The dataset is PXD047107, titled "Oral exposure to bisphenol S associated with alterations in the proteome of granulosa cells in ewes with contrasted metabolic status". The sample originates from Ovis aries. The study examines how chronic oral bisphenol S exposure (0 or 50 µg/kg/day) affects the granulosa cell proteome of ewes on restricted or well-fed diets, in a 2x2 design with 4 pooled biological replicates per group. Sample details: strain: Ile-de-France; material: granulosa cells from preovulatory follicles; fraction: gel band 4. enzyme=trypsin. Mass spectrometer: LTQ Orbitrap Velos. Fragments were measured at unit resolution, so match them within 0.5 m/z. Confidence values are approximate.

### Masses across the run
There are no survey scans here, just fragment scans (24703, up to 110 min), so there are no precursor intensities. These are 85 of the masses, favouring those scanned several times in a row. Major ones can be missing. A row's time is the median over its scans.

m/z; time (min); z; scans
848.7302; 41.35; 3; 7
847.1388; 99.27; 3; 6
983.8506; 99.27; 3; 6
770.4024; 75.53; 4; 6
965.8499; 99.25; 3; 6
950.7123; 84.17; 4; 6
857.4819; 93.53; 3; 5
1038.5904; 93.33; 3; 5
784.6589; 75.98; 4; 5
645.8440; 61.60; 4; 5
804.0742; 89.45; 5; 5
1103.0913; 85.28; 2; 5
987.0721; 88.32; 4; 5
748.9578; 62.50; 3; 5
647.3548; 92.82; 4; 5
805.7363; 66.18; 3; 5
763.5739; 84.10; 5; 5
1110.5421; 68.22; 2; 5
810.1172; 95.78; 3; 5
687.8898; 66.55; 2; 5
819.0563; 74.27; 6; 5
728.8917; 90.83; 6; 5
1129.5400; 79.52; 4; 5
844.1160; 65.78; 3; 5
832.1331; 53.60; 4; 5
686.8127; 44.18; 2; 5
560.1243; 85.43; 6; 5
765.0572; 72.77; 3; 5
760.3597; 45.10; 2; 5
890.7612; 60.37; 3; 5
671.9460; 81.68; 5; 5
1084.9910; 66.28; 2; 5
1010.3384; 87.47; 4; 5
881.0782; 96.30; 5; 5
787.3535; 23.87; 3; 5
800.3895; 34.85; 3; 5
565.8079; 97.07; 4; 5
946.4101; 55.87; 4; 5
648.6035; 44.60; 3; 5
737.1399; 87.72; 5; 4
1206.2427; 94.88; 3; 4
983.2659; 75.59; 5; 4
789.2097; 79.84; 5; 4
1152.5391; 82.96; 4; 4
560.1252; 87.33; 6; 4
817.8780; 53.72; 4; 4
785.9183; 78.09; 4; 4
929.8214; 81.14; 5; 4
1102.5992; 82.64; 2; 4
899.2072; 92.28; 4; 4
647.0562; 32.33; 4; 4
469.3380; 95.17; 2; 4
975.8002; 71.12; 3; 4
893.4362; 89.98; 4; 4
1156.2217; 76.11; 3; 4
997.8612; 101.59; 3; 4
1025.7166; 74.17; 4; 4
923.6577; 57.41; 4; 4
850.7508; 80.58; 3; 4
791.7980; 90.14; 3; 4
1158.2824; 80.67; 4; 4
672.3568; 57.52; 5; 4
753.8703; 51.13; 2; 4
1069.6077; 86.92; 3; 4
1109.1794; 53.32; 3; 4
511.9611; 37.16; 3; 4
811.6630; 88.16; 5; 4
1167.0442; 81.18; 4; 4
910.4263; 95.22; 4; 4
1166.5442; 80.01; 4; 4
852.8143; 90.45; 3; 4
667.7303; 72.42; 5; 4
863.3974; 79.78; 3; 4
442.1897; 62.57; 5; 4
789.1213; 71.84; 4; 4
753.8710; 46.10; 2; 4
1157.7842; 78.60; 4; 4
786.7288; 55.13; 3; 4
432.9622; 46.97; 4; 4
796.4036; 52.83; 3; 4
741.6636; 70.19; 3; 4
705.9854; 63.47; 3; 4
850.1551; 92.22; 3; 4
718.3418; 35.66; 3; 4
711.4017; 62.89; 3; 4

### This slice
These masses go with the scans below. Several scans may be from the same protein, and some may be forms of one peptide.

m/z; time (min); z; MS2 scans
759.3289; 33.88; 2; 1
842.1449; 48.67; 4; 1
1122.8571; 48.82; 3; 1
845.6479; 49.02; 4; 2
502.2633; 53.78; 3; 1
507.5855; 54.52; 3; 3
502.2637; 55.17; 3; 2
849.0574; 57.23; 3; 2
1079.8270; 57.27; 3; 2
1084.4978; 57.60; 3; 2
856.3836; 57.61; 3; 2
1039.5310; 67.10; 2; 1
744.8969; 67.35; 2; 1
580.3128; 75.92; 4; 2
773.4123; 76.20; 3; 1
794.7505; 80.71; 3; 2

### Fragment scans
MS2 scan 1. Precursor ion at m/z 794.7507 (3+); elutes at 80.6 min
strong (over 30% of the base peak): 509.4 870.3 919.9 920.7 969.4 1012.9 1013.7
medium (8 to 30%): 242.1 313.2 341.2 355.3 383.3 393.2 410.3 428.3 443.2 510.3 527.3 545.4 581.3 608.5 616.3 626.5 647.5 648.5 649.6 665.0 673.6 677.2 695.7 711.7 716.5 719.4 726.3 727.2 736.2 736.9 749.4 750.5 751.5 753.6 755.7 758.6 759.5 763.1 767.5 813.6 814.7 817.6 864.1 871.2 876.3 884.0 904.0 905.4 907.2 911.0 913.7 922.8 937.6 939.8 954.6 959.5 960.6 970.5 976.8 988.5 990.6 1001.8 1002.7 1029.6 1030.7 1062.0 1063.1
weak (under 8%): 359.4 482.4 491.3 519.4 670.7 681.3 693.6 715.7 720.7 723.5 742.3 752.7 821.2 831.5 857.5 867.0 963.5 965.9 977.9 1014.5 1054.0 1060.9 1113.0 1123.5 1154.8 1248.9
Assignment: TGTVSVVC[+71.0371]LVNDFYPKDINVK
ID confidence: 75%
Source protein: Ig-like domain-containing protein (JEQ12_013893, A0A836A6X3), if the peptide is right
What each peak is: b3-H2O+ = 242.1; b4-H2O+ = 341.2; b5-H2O+ = 428.3; b6-H2O+ = 527.3; b6+ = 545.4; y11++ = 677.2; y6+ = 716.5; y19+++ = 742.3; y7+ = 813.6; y7+ iso1 = 814.7; y14++ = 870.3; y15++ = 919.9; y8-NH3+ = 959.5; y16++ = 969.4; y17++ = 1012.9; y18++ = 1062.0; y9+ = 1123.5

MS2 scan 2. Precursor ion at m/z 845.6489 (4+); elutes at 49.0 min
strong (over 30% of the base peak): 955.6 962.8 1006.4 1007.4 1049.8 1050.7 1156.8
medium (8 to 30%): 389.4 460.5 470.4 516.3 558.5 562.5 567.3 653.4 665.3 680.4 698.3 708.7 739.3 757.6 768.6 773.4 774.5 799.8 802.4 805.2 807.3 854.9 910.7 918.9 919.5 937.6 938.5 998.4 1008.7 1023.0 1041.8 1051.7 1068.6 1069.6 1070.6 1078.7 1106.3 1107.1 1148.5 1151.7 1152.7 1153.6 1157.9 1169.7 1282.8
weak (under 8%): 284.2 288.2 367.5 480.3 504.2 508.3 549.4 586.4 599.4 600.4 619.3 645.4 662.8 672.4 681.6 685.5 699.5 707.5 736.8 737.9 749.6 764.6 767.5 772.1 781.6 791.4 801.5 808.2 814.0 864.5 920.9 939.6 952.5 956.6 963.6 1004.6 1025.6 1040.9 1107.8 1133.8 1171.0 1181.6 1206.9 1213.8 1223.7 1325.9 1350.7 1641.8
Assignment: KSTYSLSSTLTLSSSEYQSHNAYAC[+71.0371]EVSHK
ID confidence: 70%
Source protein: Ig-like domain-containing protein (JEQ12_013893, A0A836A6X3), if the peptide is right
What each peak is: y4+ = 470.4; b4+ = 480.3; b5-H2O+ = 549.4; b5+ = 567.3; y5+ = 599.4; y11++ or y17-H2O+++ = 665.3; b6+ = 680.4; b13++ = 685.5; b7+ = 767.5; y6+ = 773.4; y6+ iso1 = 774.5; y15++ or b17++ = 918.9; b9+ = 955.6; b9+ iso1 = 956.6; y16++ = 962.8; y17++ = 1006.4; y18++ = 1049.8; b10+ = 1068.6; y19++ = 1106.3; b11-H2O+ or b21++ = 1151.7; y20++ = 1156.8; b11+ = 1169.7; b12+ = 1282.8; y24++ = 1350.7

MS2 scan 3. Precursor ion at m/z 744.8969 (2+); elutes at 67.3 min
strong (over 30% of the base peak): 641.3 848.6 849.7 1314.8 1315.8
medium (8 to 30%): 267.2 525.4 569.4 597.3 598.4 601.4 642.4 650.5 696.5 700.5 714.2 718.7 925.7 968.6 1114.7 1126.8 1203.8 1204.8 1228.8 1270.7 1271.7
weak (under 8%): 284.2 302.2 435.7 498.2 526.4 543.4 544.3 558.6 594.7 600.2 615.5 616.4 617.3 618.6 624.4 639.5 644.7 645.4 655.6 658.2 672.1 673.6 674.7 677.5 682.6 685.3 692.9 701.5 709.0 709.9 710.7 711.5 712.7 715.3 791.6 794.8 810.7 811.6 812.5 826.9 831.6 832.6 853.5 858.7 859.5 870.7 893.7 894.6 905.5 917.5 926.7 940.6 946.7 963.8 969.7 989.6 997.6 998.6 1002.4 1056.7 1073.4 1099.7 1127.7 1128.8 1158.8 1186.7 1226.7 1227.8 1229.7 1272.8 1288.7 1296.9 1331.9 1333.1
Assignment: no peptide assigned

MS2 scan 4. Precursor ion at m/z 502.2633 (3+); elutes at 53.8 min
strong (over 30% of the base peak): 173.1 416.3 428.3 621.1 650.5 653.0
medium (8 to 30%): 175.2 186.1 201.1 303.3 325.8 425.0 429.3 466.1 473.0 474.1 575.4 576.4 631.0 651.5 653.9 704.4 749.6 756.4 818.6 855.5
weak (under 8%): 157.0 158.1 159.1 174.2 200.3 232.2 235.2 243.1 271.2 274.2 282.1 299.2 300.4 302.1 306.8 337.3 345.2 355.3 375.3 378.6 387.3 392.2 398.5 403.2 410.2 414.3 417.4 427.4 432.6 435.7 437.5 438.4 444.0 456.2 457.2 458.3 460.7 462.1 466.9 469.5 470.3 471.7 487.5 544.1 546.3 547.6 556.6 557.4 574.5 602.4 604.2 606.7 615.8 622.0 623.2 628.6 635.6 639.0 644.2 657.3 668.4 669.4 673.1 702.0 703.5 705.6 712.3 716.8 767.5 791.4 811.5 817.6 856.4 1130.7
Assignment: TVTAM[+15.9949]DVVYALKR + a sodium ion in place of a proton (+21.982 Da) (site open)
ID confidence: 90%
Source protein: Histone H4 (JEQ12_000786, A0A836CVN3)
What each peak is: y1-NH3+ = 158.1; a2+ = 173.1; y1+ = 175.2; b2+ = 201.1; y2+ = 303.3; y5++ = 325.8; b4-H2O+ = 355.3; y6++ = 375.3; y3+ = 416.3; y3+ iso1 = 417.4; y7++ = 425.0; b8++ = 428.3; y4-NH3+ = 470.3; y4+ = 487.5; y5+ = 650.5; y5+ iso1 = 651.5; y11++ = 653.0; b6+ = 657.3; y6+ = 749.6; b7+ = 756.4; b8+ = 855.5; b8+ iso1 = 856.4

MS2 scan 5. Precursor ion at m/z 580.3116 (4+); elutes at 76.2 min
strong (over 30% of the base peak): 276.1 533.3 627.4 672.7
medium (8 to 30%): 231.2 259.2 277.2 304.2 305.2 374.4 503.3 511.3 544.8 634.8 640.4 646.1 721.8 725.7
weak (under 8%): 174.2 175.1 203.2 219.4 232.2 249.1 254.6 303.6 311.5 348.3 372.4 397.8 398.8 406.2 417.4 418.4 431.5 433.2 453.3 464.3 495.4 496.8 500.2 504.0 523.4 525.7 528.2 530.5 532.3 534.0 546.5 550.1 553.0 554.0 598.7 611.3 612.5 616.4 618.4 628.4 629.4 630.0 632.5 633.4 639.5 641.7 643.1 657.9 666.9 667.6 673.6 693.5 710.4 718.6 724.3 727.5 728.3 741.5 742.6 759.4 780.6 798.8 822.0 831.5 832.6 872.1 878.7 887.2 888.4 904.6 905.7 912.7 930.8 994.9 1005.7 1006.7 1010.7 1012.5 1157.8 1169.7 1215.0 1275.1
Assignment: [+57.0215]-VFLENVIRDAVTYTEHAKR
ID confidence: 75%
Source protein: Histone H4 (JEQ12_000786, A0A836CVN3), if the peptide is right
What each peak is: a2+ = 276.1; b2+ = 304.2; y3+ = 374.4; b3+ = 417.4; b3+ iso1 = 418.4; y8++ = 503.3; y4+ = 511.3; b4+ = 546.5; y9++ = 553.0; y16+++ = 634.8; y5+ = 640.4; y11++ = 646.1; y17+++ or b17+++ = 672.7; y18+++ = 721.8; y6+ = 741.5; y6+ iso1 = 742.6; b6+ = 759.4

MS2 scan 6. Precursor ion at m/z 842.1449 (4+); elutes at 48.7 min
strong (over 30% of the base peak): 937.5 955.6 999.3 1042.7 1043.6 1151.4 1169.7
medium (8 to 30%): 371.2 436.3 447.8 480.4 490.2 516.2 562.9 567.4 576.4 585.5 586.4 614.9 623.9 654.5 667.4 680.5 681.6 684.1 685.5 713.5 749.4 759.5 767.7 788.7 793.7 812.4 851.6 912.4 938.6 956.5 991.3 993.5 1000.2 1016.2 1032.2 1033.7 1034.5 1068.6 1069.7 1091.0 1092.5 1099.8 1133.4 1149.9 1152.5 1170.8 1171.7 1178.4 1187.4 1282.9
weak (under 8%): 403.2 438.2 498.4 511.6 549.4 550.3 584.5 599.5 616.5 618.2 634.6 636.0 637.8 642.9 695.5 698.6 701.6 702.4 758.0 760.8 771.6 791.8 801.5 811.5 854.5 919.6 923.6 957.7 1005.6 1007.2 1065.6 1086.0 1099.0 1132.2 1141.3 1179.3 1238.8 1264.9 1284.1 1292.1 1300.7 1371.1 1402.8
Assignment: KSTYSLSSTLTLSSSEYQSHNAYAC[+57.0215]EVSHK
ID confidence: 99%
Source protein: Ig-like domain-containing protein (JEQ12_013893, A0A836A6X3)
What each peak is: y3+ = 371.2; b4+ = 480.4; b5-H2O+ = 549.4; b5-NH3+ = 550.3; b5+ = 567.4; b11++ = 585.5; y5+ = 599.5; b6+ = 680.5; b13++ = 685.5; y6+ = 759.5; y7-H2O+ = 812.4; b8+ = 854.5; b9+ or y16++ = 955.6; y8+ = 993.5; y17++ = 999.3; y18-H2O++ = 1033.7; y18++ = 1042.7; b10+ = 1068.6; b10+ iso1 = 1069.7; y20++ = 1149.9; b21++ = 1151.4; b11+ = 1169.7; b11+ iso1 = 1170.8; b22++ = 1187.4; b12+ = 1282.9; y12+ = 1402.8

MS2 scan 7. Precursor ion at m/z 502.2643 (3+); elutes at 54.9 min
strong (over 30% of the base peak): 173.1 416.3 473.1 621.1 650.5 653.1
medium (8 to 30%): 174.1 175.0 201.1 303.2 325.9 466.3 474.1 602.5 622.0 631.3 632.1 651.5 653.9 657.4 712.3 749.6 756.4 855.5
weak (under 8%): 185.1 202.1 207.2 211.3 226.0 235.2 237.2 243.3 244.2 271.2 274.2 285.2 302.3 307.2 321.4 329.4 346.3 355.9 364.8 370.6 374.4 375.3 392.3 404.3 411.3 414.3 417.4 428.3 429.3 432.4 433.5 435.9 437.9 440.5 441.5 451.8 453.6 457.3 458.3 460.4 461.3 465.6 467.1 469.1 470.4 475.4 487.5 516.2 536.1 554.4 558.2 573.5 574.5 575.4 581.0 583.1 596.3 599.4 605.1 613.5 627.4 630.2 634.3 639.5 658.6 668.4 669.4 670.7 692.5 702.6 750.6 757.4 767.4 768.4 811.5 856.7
The same precursor as scan 4. Recurring here: scan 4's y1+, y2+, y3+, y4+, y5+, y5++, y6+ and y11++.
Assignment: TVTAM[+15.9949]DVVYALKR + a sodium ion in place of a proton (+21.982 Da) (site open)
ID confidence: 90%
Source protein: Histone H4 (JEQ12_000786, A0A836CVN3)
What each peak is: a2+ = 173.1; y1+ = 175.0; b2+ = 201.1; a3+ = 274.2; b3+ = 302.3; y2+ = 303.2; y5++ = 325.9; y3+ = 416.3; y3+ iso1 = 417.4; y4+ = 487.5; y10++ = 602.5; y5+ = 650.5; y5+ iso1 = 651.5; y11++ = 653.1; y6+ = 749.6; y6+ iso1 = 750.6; b7+ = 756.4; b7+ iso1 = 757.4; b8+ = 855.5

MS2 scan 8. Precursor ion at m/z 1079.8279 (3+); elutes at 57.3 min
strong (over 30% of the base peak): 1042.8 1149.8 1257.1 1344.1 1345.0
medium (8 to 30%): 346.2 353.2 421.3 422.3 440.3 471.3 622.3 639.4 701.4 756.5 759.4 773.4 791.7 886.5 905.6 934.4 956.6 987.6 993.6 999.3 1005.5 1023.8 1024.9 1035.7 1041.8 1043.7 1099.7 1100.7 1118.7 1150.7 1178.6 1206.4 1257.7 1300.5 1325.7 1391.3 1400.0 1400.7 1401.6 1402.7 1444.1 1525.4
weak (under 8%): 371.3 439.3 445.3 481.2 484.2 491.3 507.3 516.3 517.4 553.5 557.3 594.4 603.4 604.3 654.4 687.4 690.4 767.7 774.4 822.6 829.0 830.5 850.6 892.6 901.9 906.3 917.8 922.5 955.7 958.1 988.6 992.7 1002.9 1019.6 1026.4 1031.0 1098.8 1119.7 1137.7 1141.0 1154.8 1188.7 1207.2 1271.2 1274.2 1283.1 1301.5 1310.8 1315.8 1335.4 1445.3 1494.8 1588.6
Relative to scan 6, this peptide measures about 128.09 Da lighter. Shared peaks include scan 6's y3+, y6+, y8+, y12+, y17++, y18++ and y20++. Shifted by that mass: that scan's b5+ to 439.3 (b4+ here), b12+ to 1154.8 (b11+ here).
Assignment: STYSLSSTLTLSSSEYQSHNAYAC[+57.0215]EVSHK
ID confidence: 99%
Source protein: Ig-like domain-containing protein (JEQ12_013893, A0A836A6X3)
What each peak is: y3-H2O+ = 353.2; y3+ = 371.3; b4-H2O+ = 421.3; b4+ = 439.3; b6+ = 639.4; y6+ = 759.4; y7+ = 830.5; b9-H2O+ = 922.5; y16++ = 955.7; y8+ = 993.6; y17++ = 999.3; y18++ = 1042.8; y20++ = 1149.8; b11+ = 1154.8; y10+ = 1178.6; y21++ = 1206.4; y22++ = 1257.1; y23++ = 1300.5; y24++ = 1344.1; y25-H2O++ = 1391.3; y25++ = 1400.0; y12+ = 1402.7; y26++ = 1444.1; y27++ = 1525.4

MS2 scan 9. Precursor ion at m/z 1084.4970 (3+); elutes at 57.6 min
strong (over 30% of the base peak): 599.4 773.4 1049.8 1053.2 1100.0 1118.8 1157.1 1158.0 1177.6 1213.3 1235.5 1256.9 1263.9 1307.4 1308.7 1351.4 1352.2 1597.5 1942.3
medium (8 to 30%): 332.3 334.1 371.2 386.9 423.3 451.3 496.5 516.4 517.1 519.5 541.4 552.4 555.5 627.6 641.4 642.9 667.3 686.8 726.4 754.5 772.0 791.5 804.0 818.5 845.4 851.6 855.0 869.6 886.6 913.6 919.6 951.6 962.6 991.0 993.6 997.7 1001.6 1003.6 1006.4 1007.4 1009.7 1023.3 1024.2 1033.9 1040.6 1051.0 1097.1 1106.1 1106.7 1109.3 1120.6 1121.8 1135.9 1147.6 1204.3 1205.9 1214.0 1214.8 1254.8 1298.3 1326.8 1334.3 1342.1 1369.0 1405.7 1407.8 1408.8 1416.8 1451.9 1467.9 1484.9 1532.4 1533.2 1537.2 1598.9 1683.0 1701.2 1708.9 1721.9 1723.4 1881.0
Compared with scan 8, the neutral mass is about 14.01 Da heavier. Shared peaks include scan 8's y3+. Moved by the same mass, divided by the ion's charge: that scan's y6+ to 773.4, y8+ to 1007.4, y12+ to 1416.8, y17++ to 1006.4, y18++ to 1049.8.
Assignment: STYSLSSTLTLSSSEYQSHNAYAC[+71.0371]EVSHK
ID confidence: 60%
Source protein: Ig-like domain-containing protein (JEQ12_013893, A0A836A6X3), if the peptide is right
What each peak is: y3+ = 371.2; b5+ = 552.4; y5+ = 599.4; b7+ = 726.4; y6+ = 773.4; b16-H2O++ or y14-H2O++ = 845.4; y17++ = 1006.4; y8+ = 1007.4; y18++ = 1049.8; y19++ = 1106.1; y21++ = 1213.3; y22++ = 1263.9; y23++ = 1307.4; y12+ = 1416.8; b27++ = 1484.9; y27++ = 1532.4

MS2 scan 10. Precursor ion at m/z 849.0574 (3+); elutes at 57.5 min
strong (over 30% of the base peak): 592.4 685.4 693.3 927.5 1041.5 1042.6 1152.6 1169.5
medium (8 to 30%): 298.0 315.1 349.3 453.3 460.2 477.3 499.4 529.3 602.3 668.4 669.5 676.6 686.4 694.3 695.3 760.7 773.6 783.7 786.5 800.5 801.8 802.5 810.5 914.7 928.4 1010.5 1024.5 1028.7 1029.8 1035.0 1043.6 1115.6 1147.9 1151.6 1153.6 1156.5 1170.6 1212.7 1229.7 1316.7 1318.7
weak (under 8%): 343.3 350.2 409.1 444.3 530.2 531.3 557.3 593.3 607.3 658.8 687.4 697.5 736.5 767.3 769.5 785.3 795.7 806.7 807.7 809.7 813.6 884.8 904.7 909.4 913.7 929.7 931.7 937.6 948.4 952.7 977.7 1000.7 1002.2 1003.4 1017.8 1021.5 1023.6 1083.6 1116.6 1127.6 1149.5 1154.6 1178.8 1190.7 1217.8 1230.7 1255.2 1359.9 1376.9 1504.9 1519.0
Assignment: WKVDGVTQNSNFQNSFTDQDSK
ID confidence: 99%
Source protein: Ig-like domain-containing protein (JEQ12_013893, A0A836A6X3)
What each peak is: b2+ = 315.1; b6++ = 343.3; y3+ = 349.3; y4-NH3+ = 460.2; y4+ = 477.3; b4+ = 529.3; b4+ iso1 = 530.2; y5+ = 592.4; y5+ iso1 = 593.3; y11++ = 658.8; b6-NH3+ = 668.4; b6-NH3+ iso1 = 669.5; b6+ = 685.4; b6+ iso1 = 686.4; y6+ = 693.3; y6+ iso1 = 694.3; b7-NH3+ = 769.5; b7+ = 786.5; y8-H2O+ = 909.4; b8+ = 914.7; y8+ = 927.5; y8+ iso1 = 928.4; b17++ = 977.7; b9-H2O+ = 1010.5; y9-NH3+ = 1024.5; b9+ = 1028.7; b18++ = 1035.0; y9+ = 1041.5; y9+ iso1 = 1042.6; b10+ = 1115.6; b10+ iso1 = 1116.6; y10-H2O+ = 1151.6; y10-NH3+ = 1152.6; y10-NH3+ iso1 = 1153.6; b20++ = 1156.5; y10+ = 1169.5; y10+ iso1 = 1170.6; b11+ = 1229.7; b11+ iso1 = 1230.7; y11+ = 1316.7; b13+ = 1504.9

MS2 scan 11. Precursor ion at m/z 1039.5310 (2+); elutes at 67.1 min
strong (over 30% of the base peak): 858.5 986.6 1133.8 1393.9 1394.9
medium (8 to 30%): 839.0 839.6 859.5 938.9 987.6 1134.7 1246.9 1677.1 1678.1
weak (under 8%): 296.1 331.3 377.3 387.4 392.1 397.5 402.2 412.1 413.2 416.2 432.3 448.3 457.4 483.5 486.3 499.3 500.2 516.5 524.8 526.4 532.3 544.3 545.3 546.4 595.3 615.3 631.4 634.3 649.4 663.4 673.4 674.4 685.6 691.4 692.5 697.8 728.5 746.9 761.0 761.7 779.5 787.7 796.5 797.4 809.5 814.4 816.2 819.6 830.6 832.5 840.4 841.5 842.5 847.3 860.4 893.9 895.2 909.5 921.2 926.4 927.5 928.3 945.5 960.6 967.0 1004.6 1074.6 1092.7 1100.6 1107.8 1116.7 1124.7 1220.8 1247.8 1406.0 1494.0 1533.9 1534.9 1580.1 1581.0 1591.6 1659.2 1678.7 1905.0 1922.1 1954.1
Assignment: SDAQPSVFLFKPSEEQLR
ID confidence: 99%
Source protein: Ig-like domain-containing protein (JEQ12_013893, A0A836A6X3)
What each peak is: b4+ = 402.2; y3+ = 416.2; b5+ = 499.3; y4+ = 545.3; y4+ iso1 = 546.4; y5+ = 674.4; b8-H2O+ = 814.4; b8+ = 832.5; y14++ = 839.0; y7-NH3+ = 841.5; y7+ = 858.5; y7+ iso1 = 859.5; b9-H2O+ = 927.5; y16++ = 938.9; b9+ = 945.5; y8+ = 986.6; y8+ iso1 = 987.6; b10-H2O+ = 1074.6; b10+ = 1092.7; y9-NH3+ = 1116.7; y9+ = 1133.8; y9+ iso1 = 1134.7; b11+ = 1220.8; y10+ = 1246.9; y10+ iso1 = 1247.8; y11+ = 1393.9; y11+ iso1 = 1394.9; b14+ = 1533.9; b14+ iso1 = 1534.9; y13+ = 1580.1; y13+ iso1 = 1581.0; y14+ = 1677.1; y14+ iso1 = 1678.1

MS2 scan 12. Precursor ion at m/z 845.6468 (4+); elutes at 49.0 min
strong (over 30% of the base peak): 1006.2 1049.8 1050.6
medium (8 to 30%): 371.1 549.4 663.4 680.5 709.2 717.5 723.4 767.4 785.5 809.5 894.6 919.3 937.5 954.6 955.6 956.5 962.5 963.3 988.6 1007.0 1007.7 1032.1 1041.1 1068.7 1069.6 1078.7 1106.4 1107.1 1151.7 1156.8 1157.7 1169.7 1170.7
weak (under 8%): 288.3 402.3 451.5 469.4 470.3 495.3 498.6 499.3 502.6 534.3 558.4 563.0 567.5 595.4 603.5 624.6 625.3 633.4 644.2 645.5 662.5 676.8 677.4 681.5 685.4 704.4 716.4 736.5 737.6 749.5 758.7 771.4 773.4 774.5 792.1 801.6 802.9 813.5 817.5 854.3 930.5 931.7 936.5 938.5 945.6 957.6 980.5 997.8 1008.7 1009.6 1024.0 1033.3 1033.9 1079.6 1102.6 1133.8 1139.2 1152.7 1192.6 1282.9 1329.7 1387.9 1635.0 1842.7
Compared with scan 6, the neutral mass is about 14.01 Da heavier. Recurring here: scan 6's b5+, b6+, b10+, b11+, b12+, b13++ and y3+. Moved by the same mass, divided by the ion's charge: scan 6's y6+ to 773.4, y8+ to 1007.7, y17++ to 1006.2, y18++ to 1049.8, y20++ to 1156.8.
Assignment: KSTYSLSSTLTLSSSEYQSHNAYAC[+57.0215]E[+14.0157]VSHK
ID confidence: 90%
Source protein: Ig-like domain-containing protein (JEQ12_013893, A0A836A6X3)
What each peak is: y3+ = 371.1; y4+ = 470.3; b5-H2O+ = 549.4; b5+ = 567.5; y5-H2O+ = 595.4; b6-H2O+ = 662.5; b6-NH3+ = 663.4; b6+ = 680.5; b13++ = 685.4; y12++ = 709.2; b7-H2O+ = 749.5; b7+ = 767.4; y6+ = 773.4; y6+ iso1 = 774.5; y21+++ = 809.5; y15++ = 919.3; b9-H2O+ = 937.5; b9+ = 955.6; b9+ iso1 = 956.5; y16++ = 962.5; y17++ = 1006.2; y8+ = 1007.7; y8+ iso1 = 1008.7; y18++ = 1049.8; b10+ = 1068.7; b10+ iso1 = 1069.6; y19++ = 1106.4; b21++ or b11-H2O+ = 1151.7; y20++ = 1156.8; b11+ = 1169.7; b11+ iso1 = 1170.7; y10+ = 1192.6; b12+ = 1282.9; y11+ = 1329.7

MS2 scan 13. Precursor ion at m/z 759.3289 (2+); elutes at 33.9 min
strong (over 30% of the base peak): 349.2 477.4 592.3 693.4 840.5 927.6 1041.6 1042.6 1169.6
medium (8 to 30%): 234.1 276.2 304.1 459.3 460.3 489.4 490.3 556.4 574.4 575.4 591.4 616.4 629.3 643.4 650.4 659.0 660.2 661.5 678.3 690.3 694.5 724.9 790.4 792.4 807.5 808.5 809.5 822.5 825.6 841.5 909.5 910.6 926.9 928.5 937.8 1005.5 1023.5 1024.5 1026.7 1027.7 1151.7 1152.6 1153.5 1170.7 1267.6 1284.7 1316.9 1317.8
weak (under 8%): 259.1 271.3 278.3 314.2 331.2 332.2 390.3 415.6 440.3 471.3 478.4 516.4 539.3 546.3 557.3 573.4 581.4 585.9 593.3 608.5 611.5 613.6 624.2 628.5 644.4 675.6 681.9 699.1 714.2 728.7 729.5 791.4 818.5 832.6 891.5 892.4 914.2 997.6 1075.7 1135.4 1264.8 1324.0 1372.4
Relative to scan 10, this peptide measures about 1027.51 Da lighter. Shared peaks include scan 10's y5+, y6+, y8+, y9+, y10+, y11+ and y11++.
Assignment: SNFQNSFTDQDSK
ID confidence: 99%
Source protein: Ig-like domain-containing protein (JEQ12_013893, A0A836A6X3)
What each peak is: y2+ = 234.1; y3+ or b3+ = 349.2; b4-H2O+ or y4-H2O+ = 459.3; b4-NH3+ or y4-NH3+ = 460.3; y4+ or b4+ = 477.4; b5-H2O+ = 573.4; b5-NH3+ or y5-H2O+ = 574.4; b5+ = 591.4; y5+ = 592.3; y5+ iso1 = 593.3; y11++ = 659.0; b6+ = 678.3; y6+ = 693.4; y6+ iso1 = 694.5; b7-H2O+ = 807.5; b7-NH3+ = 808.5; b7-NH3+ iso1 = 809.5; y7-H2O+ = 822.5; b7+ = 825.6; y7+ = 840.5; y7+ iso1 = 841.5; b8-NH3+ or y8-H2O+ = 909.5; y8+ = 927.6; y8+ iso1 = 928.5; b9-H2O+ or y9-H2O+ = 1023.5; b9-NH3+ or y9-NH3+ = 1024.5; y9+ = 1041.6; y9+ iso1 = 1042.6; b10-H2O+ or y10-H2O+ = 1151.7; b10-NH3+ or y10-NH3+ = 1152.6; y10+ = 1169.6; y10+ iso1 = 1170.7; b11-NH3+ = 1267.6; b11+ = 1284.7; y11+ = 1316.9; y11+ iso1 = 1317.8

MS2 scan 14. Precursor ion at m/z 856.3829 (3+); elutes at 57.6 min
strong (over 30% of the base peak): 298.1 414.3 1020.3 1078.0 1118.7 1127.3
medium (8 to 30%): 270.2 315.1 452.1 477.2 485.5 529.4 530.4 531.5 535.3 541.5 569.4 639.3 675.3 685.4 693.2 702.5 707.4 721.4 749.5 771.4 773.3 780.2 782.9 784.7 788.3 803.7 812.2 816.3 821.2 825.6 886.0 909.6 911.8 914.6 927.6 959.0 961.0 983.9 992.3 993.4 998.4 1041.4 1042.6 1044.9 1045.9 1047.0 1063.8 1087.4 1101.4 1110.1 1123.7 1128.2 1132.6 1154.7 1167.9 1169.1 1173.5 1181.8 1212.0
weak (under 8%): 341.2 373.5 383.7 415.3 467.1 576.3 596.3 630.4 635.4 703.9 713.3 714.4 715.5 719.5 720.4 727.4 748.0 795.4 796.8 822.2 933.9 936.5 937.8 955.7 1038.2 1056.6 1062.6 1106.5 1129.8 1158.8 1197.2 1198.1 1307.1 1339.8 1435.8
Assignment: unassigned

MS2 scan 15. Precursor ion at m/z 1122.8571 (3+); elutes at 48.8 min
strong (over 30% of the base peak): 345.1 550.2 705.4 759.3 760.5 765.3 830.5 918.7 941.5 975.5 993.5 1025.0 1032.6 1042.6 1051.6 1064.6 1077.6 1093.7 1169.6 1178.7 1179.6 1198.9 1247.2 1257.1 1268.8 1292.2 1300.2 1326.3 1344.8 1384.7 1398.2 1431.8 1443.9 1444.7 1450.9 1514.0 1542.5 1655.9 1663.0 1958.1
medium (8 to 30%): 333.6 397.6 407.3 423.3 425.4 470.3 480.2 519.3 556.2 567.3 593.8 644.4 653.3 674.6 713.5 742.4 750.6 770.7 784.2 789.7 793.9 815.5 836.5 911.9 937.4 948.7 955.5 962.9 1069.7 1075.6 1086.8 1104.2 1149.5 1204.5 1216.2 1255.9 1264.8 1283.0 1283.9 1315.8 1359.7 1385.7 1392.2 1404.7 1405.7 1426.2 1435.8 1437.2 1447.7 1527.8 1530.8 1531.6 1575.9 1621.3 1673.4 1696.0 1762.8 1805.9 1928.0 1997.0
Assignment: KSTYSLSSTLTLSSSEYQSHNAYAC[+57.0215]EVSHK with an M+1 precursor
ID confidence: 99%
Source protein: Ig-like domain-containing protein (JEQ12_013893, A0A836A6X3)
What each peak is: y4+ = 470.3; b4+ = 480.2; b5+ = 567.3; y6-NH3+ = 742.4; y6+ = 759.3; y7+ = 830.5; b8-H2O+ = 836.5; y15++ = 911.9; b17++ = 918.7; b9+ or y16++ = 955.5; y26+++ = 962.9; y8+ = 993.5; y18++ = 1042.6; y9+ = 1064.6; y20++ = 1149.5; b11+ = 1169.6; y10+ = 1178.7; y10+ iso1 = 1179.6; b12-H2O+ = 1264.8; b23++ = 1268.8; b12+ = 1283.0; b12+ iso1 = 1283.9; y23++ = 1300.2; y11+ = 1315.8; y26++ = 1443.9; y13+ = 1530.8; y13+ iso1 = 1531.6; y28++ = 1575.9; y17+ = 1997.0

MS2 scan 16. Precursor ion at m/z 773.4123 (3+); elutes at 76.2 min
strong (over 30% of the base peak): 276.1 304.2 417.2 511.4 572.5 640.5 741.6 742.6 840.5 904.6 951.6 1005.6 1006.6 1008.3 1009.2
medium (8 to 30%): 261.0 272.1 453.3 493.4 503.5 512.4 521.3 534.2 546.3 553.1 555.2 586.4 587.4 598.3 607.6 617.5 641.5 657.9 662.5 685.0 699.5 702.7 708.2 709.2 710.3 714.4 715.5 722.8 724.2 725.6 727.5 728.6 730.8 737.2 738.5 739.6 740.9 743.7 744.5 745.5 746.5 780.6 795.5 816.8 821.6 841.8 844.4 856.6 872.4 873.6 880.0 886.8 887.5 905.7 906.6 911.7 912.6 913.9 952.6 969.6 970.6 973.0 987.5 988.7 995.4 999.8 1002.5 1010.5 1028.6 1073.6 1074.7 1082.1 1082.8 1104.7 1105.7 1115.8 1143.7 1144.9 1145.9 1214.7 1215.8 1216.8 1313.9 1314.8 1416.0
Assignment: [+57.0215]-VFLENVIRDAVTYTEHAKR
ID confidence: 80%
Source protein: Histone H4 (JEQ12_000786, A0A836CVN3), if the peptide is right
What each peak is: a2+ = 276.1; b2+ = 304.2; b3+ = 417.2; y4-H2O+ = 493.4; y8++ = 503.5; y4+ = 511.4; y4+ iso1 = 512.4; b4+ = 546.3; y9++ = 553.1; b9++ = 572.5; y5+ = 640.5; y5+ iso1 = 641.5; b12++ = 708.2; y12++ = 724.2; y6+ = 741.6; y13++ or b13-H2O++ = 780.6; y7+ = 904.6; y7+ iso1 = 905.7; y16++ = 951.6; b16++ = 973.0; y8+ = 1005.6; y8+ iso1 = 1006.6; y17++ = 1008.3; b8+ = 1028.6; y9+ = 1104.7; y9+ iso1 = 1105.7; b9+ = 1143.7; b9+ iso1 = 1144.9; b10+ = 1214.7; b10+ iso1 = 1215.8

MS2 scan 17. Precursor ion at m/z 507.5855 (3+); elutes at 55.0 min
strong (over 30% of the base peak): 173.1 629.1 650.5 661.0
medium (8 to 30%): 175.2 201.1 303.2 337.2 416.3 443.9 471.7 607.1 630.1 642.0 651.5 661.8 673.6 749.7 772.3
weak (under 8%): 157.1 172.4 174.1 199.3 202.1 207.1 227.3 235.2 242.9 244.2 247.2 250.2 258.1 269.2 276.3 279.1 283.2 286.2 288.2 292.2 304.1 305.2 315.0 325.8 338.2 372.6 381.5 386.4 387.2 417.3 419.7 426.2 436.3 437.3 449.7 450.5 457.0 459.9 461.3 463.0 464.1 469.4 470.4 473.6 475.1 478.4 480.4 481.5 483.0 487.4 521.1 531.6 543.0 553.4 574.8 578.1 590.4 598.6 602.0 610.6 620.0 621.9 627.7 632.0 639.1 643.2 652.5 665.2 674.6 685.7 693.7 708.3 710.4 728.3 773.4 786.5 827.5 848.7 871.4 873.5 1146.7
Against scan 7, the neutral mass is about 15.96 Da heavier. The peaks in common include scan 7's b2+, y1+, y2+, y3+, y4+, y5+ and y6+. Moved by the same mass, divided by the ion's charge: that scan's b7+ to 772.3, b8+ to 871.4, y11++ to 661.0.
Assignment: TVTAM[+15.9949]DVVYALKR with a calcium ion in place of two protons (+37.947 Da); the site is not settled
ID confidence: 90%
Source protein: Histone H4 (JEQ12_000786, A0A836CVN3)
What each peak is: y1-H2O+ = 157.1; a2+ = 173.1; y1+ = 175.2; b2+ = 201.1; y2-NH3+ = 286.2; y2+ = 303.2; b6++ = 337.2; y3+ = 416.3; y3+ iso1 = 417.3; y4-H2O+ = 469.4; y4+ = 487.4; y9++ = 574.8; y5+ = 650.5; y5+ iso1 = 651.5; y11++ = 661.0; y12++ = 710.4; y6+ = 749.7; b7+ = 772.3; b7+ iso1 = 773.4; b8+ = 871.4

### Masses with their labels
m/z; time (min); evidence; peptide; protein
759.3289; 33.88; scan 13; SNFQNSFTDQDSK; Ig-like domain-containing protein (A0A836A6X3)
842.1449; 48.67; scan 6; KSTYSLSSTLTLSSSEYQSHNAYAC[+57.0215]EVSHK; Ig-like domain-containing protein (A0A836A6X3)
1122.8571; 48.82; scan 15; KSTYSLSSTLTLSSSEYQSHNAYAC[+57.0215]EVSHK with an M+1 precursor; Ig-like domain-containing protein (A0A836A6X3)
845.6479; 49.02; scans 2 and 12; KSTYSLSSTLTLSSSEYQSHNAYAC[+57.0215]E[+14.0157]VSHK; Ig-like domain-containing protein (A0A836A6X3)
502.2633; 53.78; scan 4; TVTAM[+15.9949]DVVYALKR with a sodium ion in place of a proton (+21.982 Da); the site is not settled; Histone H4 (A0A836CVN3)
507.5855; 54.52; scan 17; TVTAM[+15.9949]DVVYALKR, carrying a calcium ion in place of two protons (+37.947 Da) at an undetermined site; Histone H4 (A0A836CVN3)
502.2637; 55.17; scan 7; TVTAM[+15.9949]DVVYALKR + a sodium ion in place of a proton (+21.982 Da) (site open); Histone H4 (A0A836CVN3)
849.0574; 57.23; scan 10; WKVDGVTQNSNFQNSFTDQDSK; Ig-like domain-containing protein (A0A836A6X3)
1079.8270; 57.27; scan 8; STYSLSSTLTLSSSEYQSHNAYAC[+57.0215]EVSHK; Ig-like domain-containing protein (A0A836A6X3)
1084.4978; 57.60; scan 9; STYSLSSTLTLSSSEYQSHNAYAC[+71.0371]EVSHK (uncertain); Ig-like domain-containing protein (A0A836A6X3), if the peptide is right
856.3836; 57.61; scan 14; no label; -
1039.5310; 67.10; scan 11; SDAQPSVFLFKPSEEQLR; Ig-like domain-containing protein (A0A836A6X3)
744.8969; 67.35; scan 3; no label; -
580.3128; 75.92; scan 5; [+57.0215]-VFLENVIRDAVTYTEHAKR (uncertain); Histone H4 (A0A836CVN3), if the peptide is right
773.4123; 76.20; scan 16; [+57.0215]-VFLENVIRDAVTYTEHAKR (uncertain); Histone H4 (A0A836CVN3), if the peptide is right
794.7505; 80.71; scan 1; TGTVSVVC[+71.0371]LVNDFYPKDINVK (uncertain); Ig-like domain-containing protein (A0A836A6X3), if the peptide is right

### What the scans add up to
- Scans 6, 8, 10, 11, 12, 13 and 15: 5 peptides of Ig-like domain-containing protein (JEQ12_013893, A0A836A6X3). These scans cover residues 8-25 and 47-98 of its 113 residues. Scans 1, 2 and 9 may belong here too.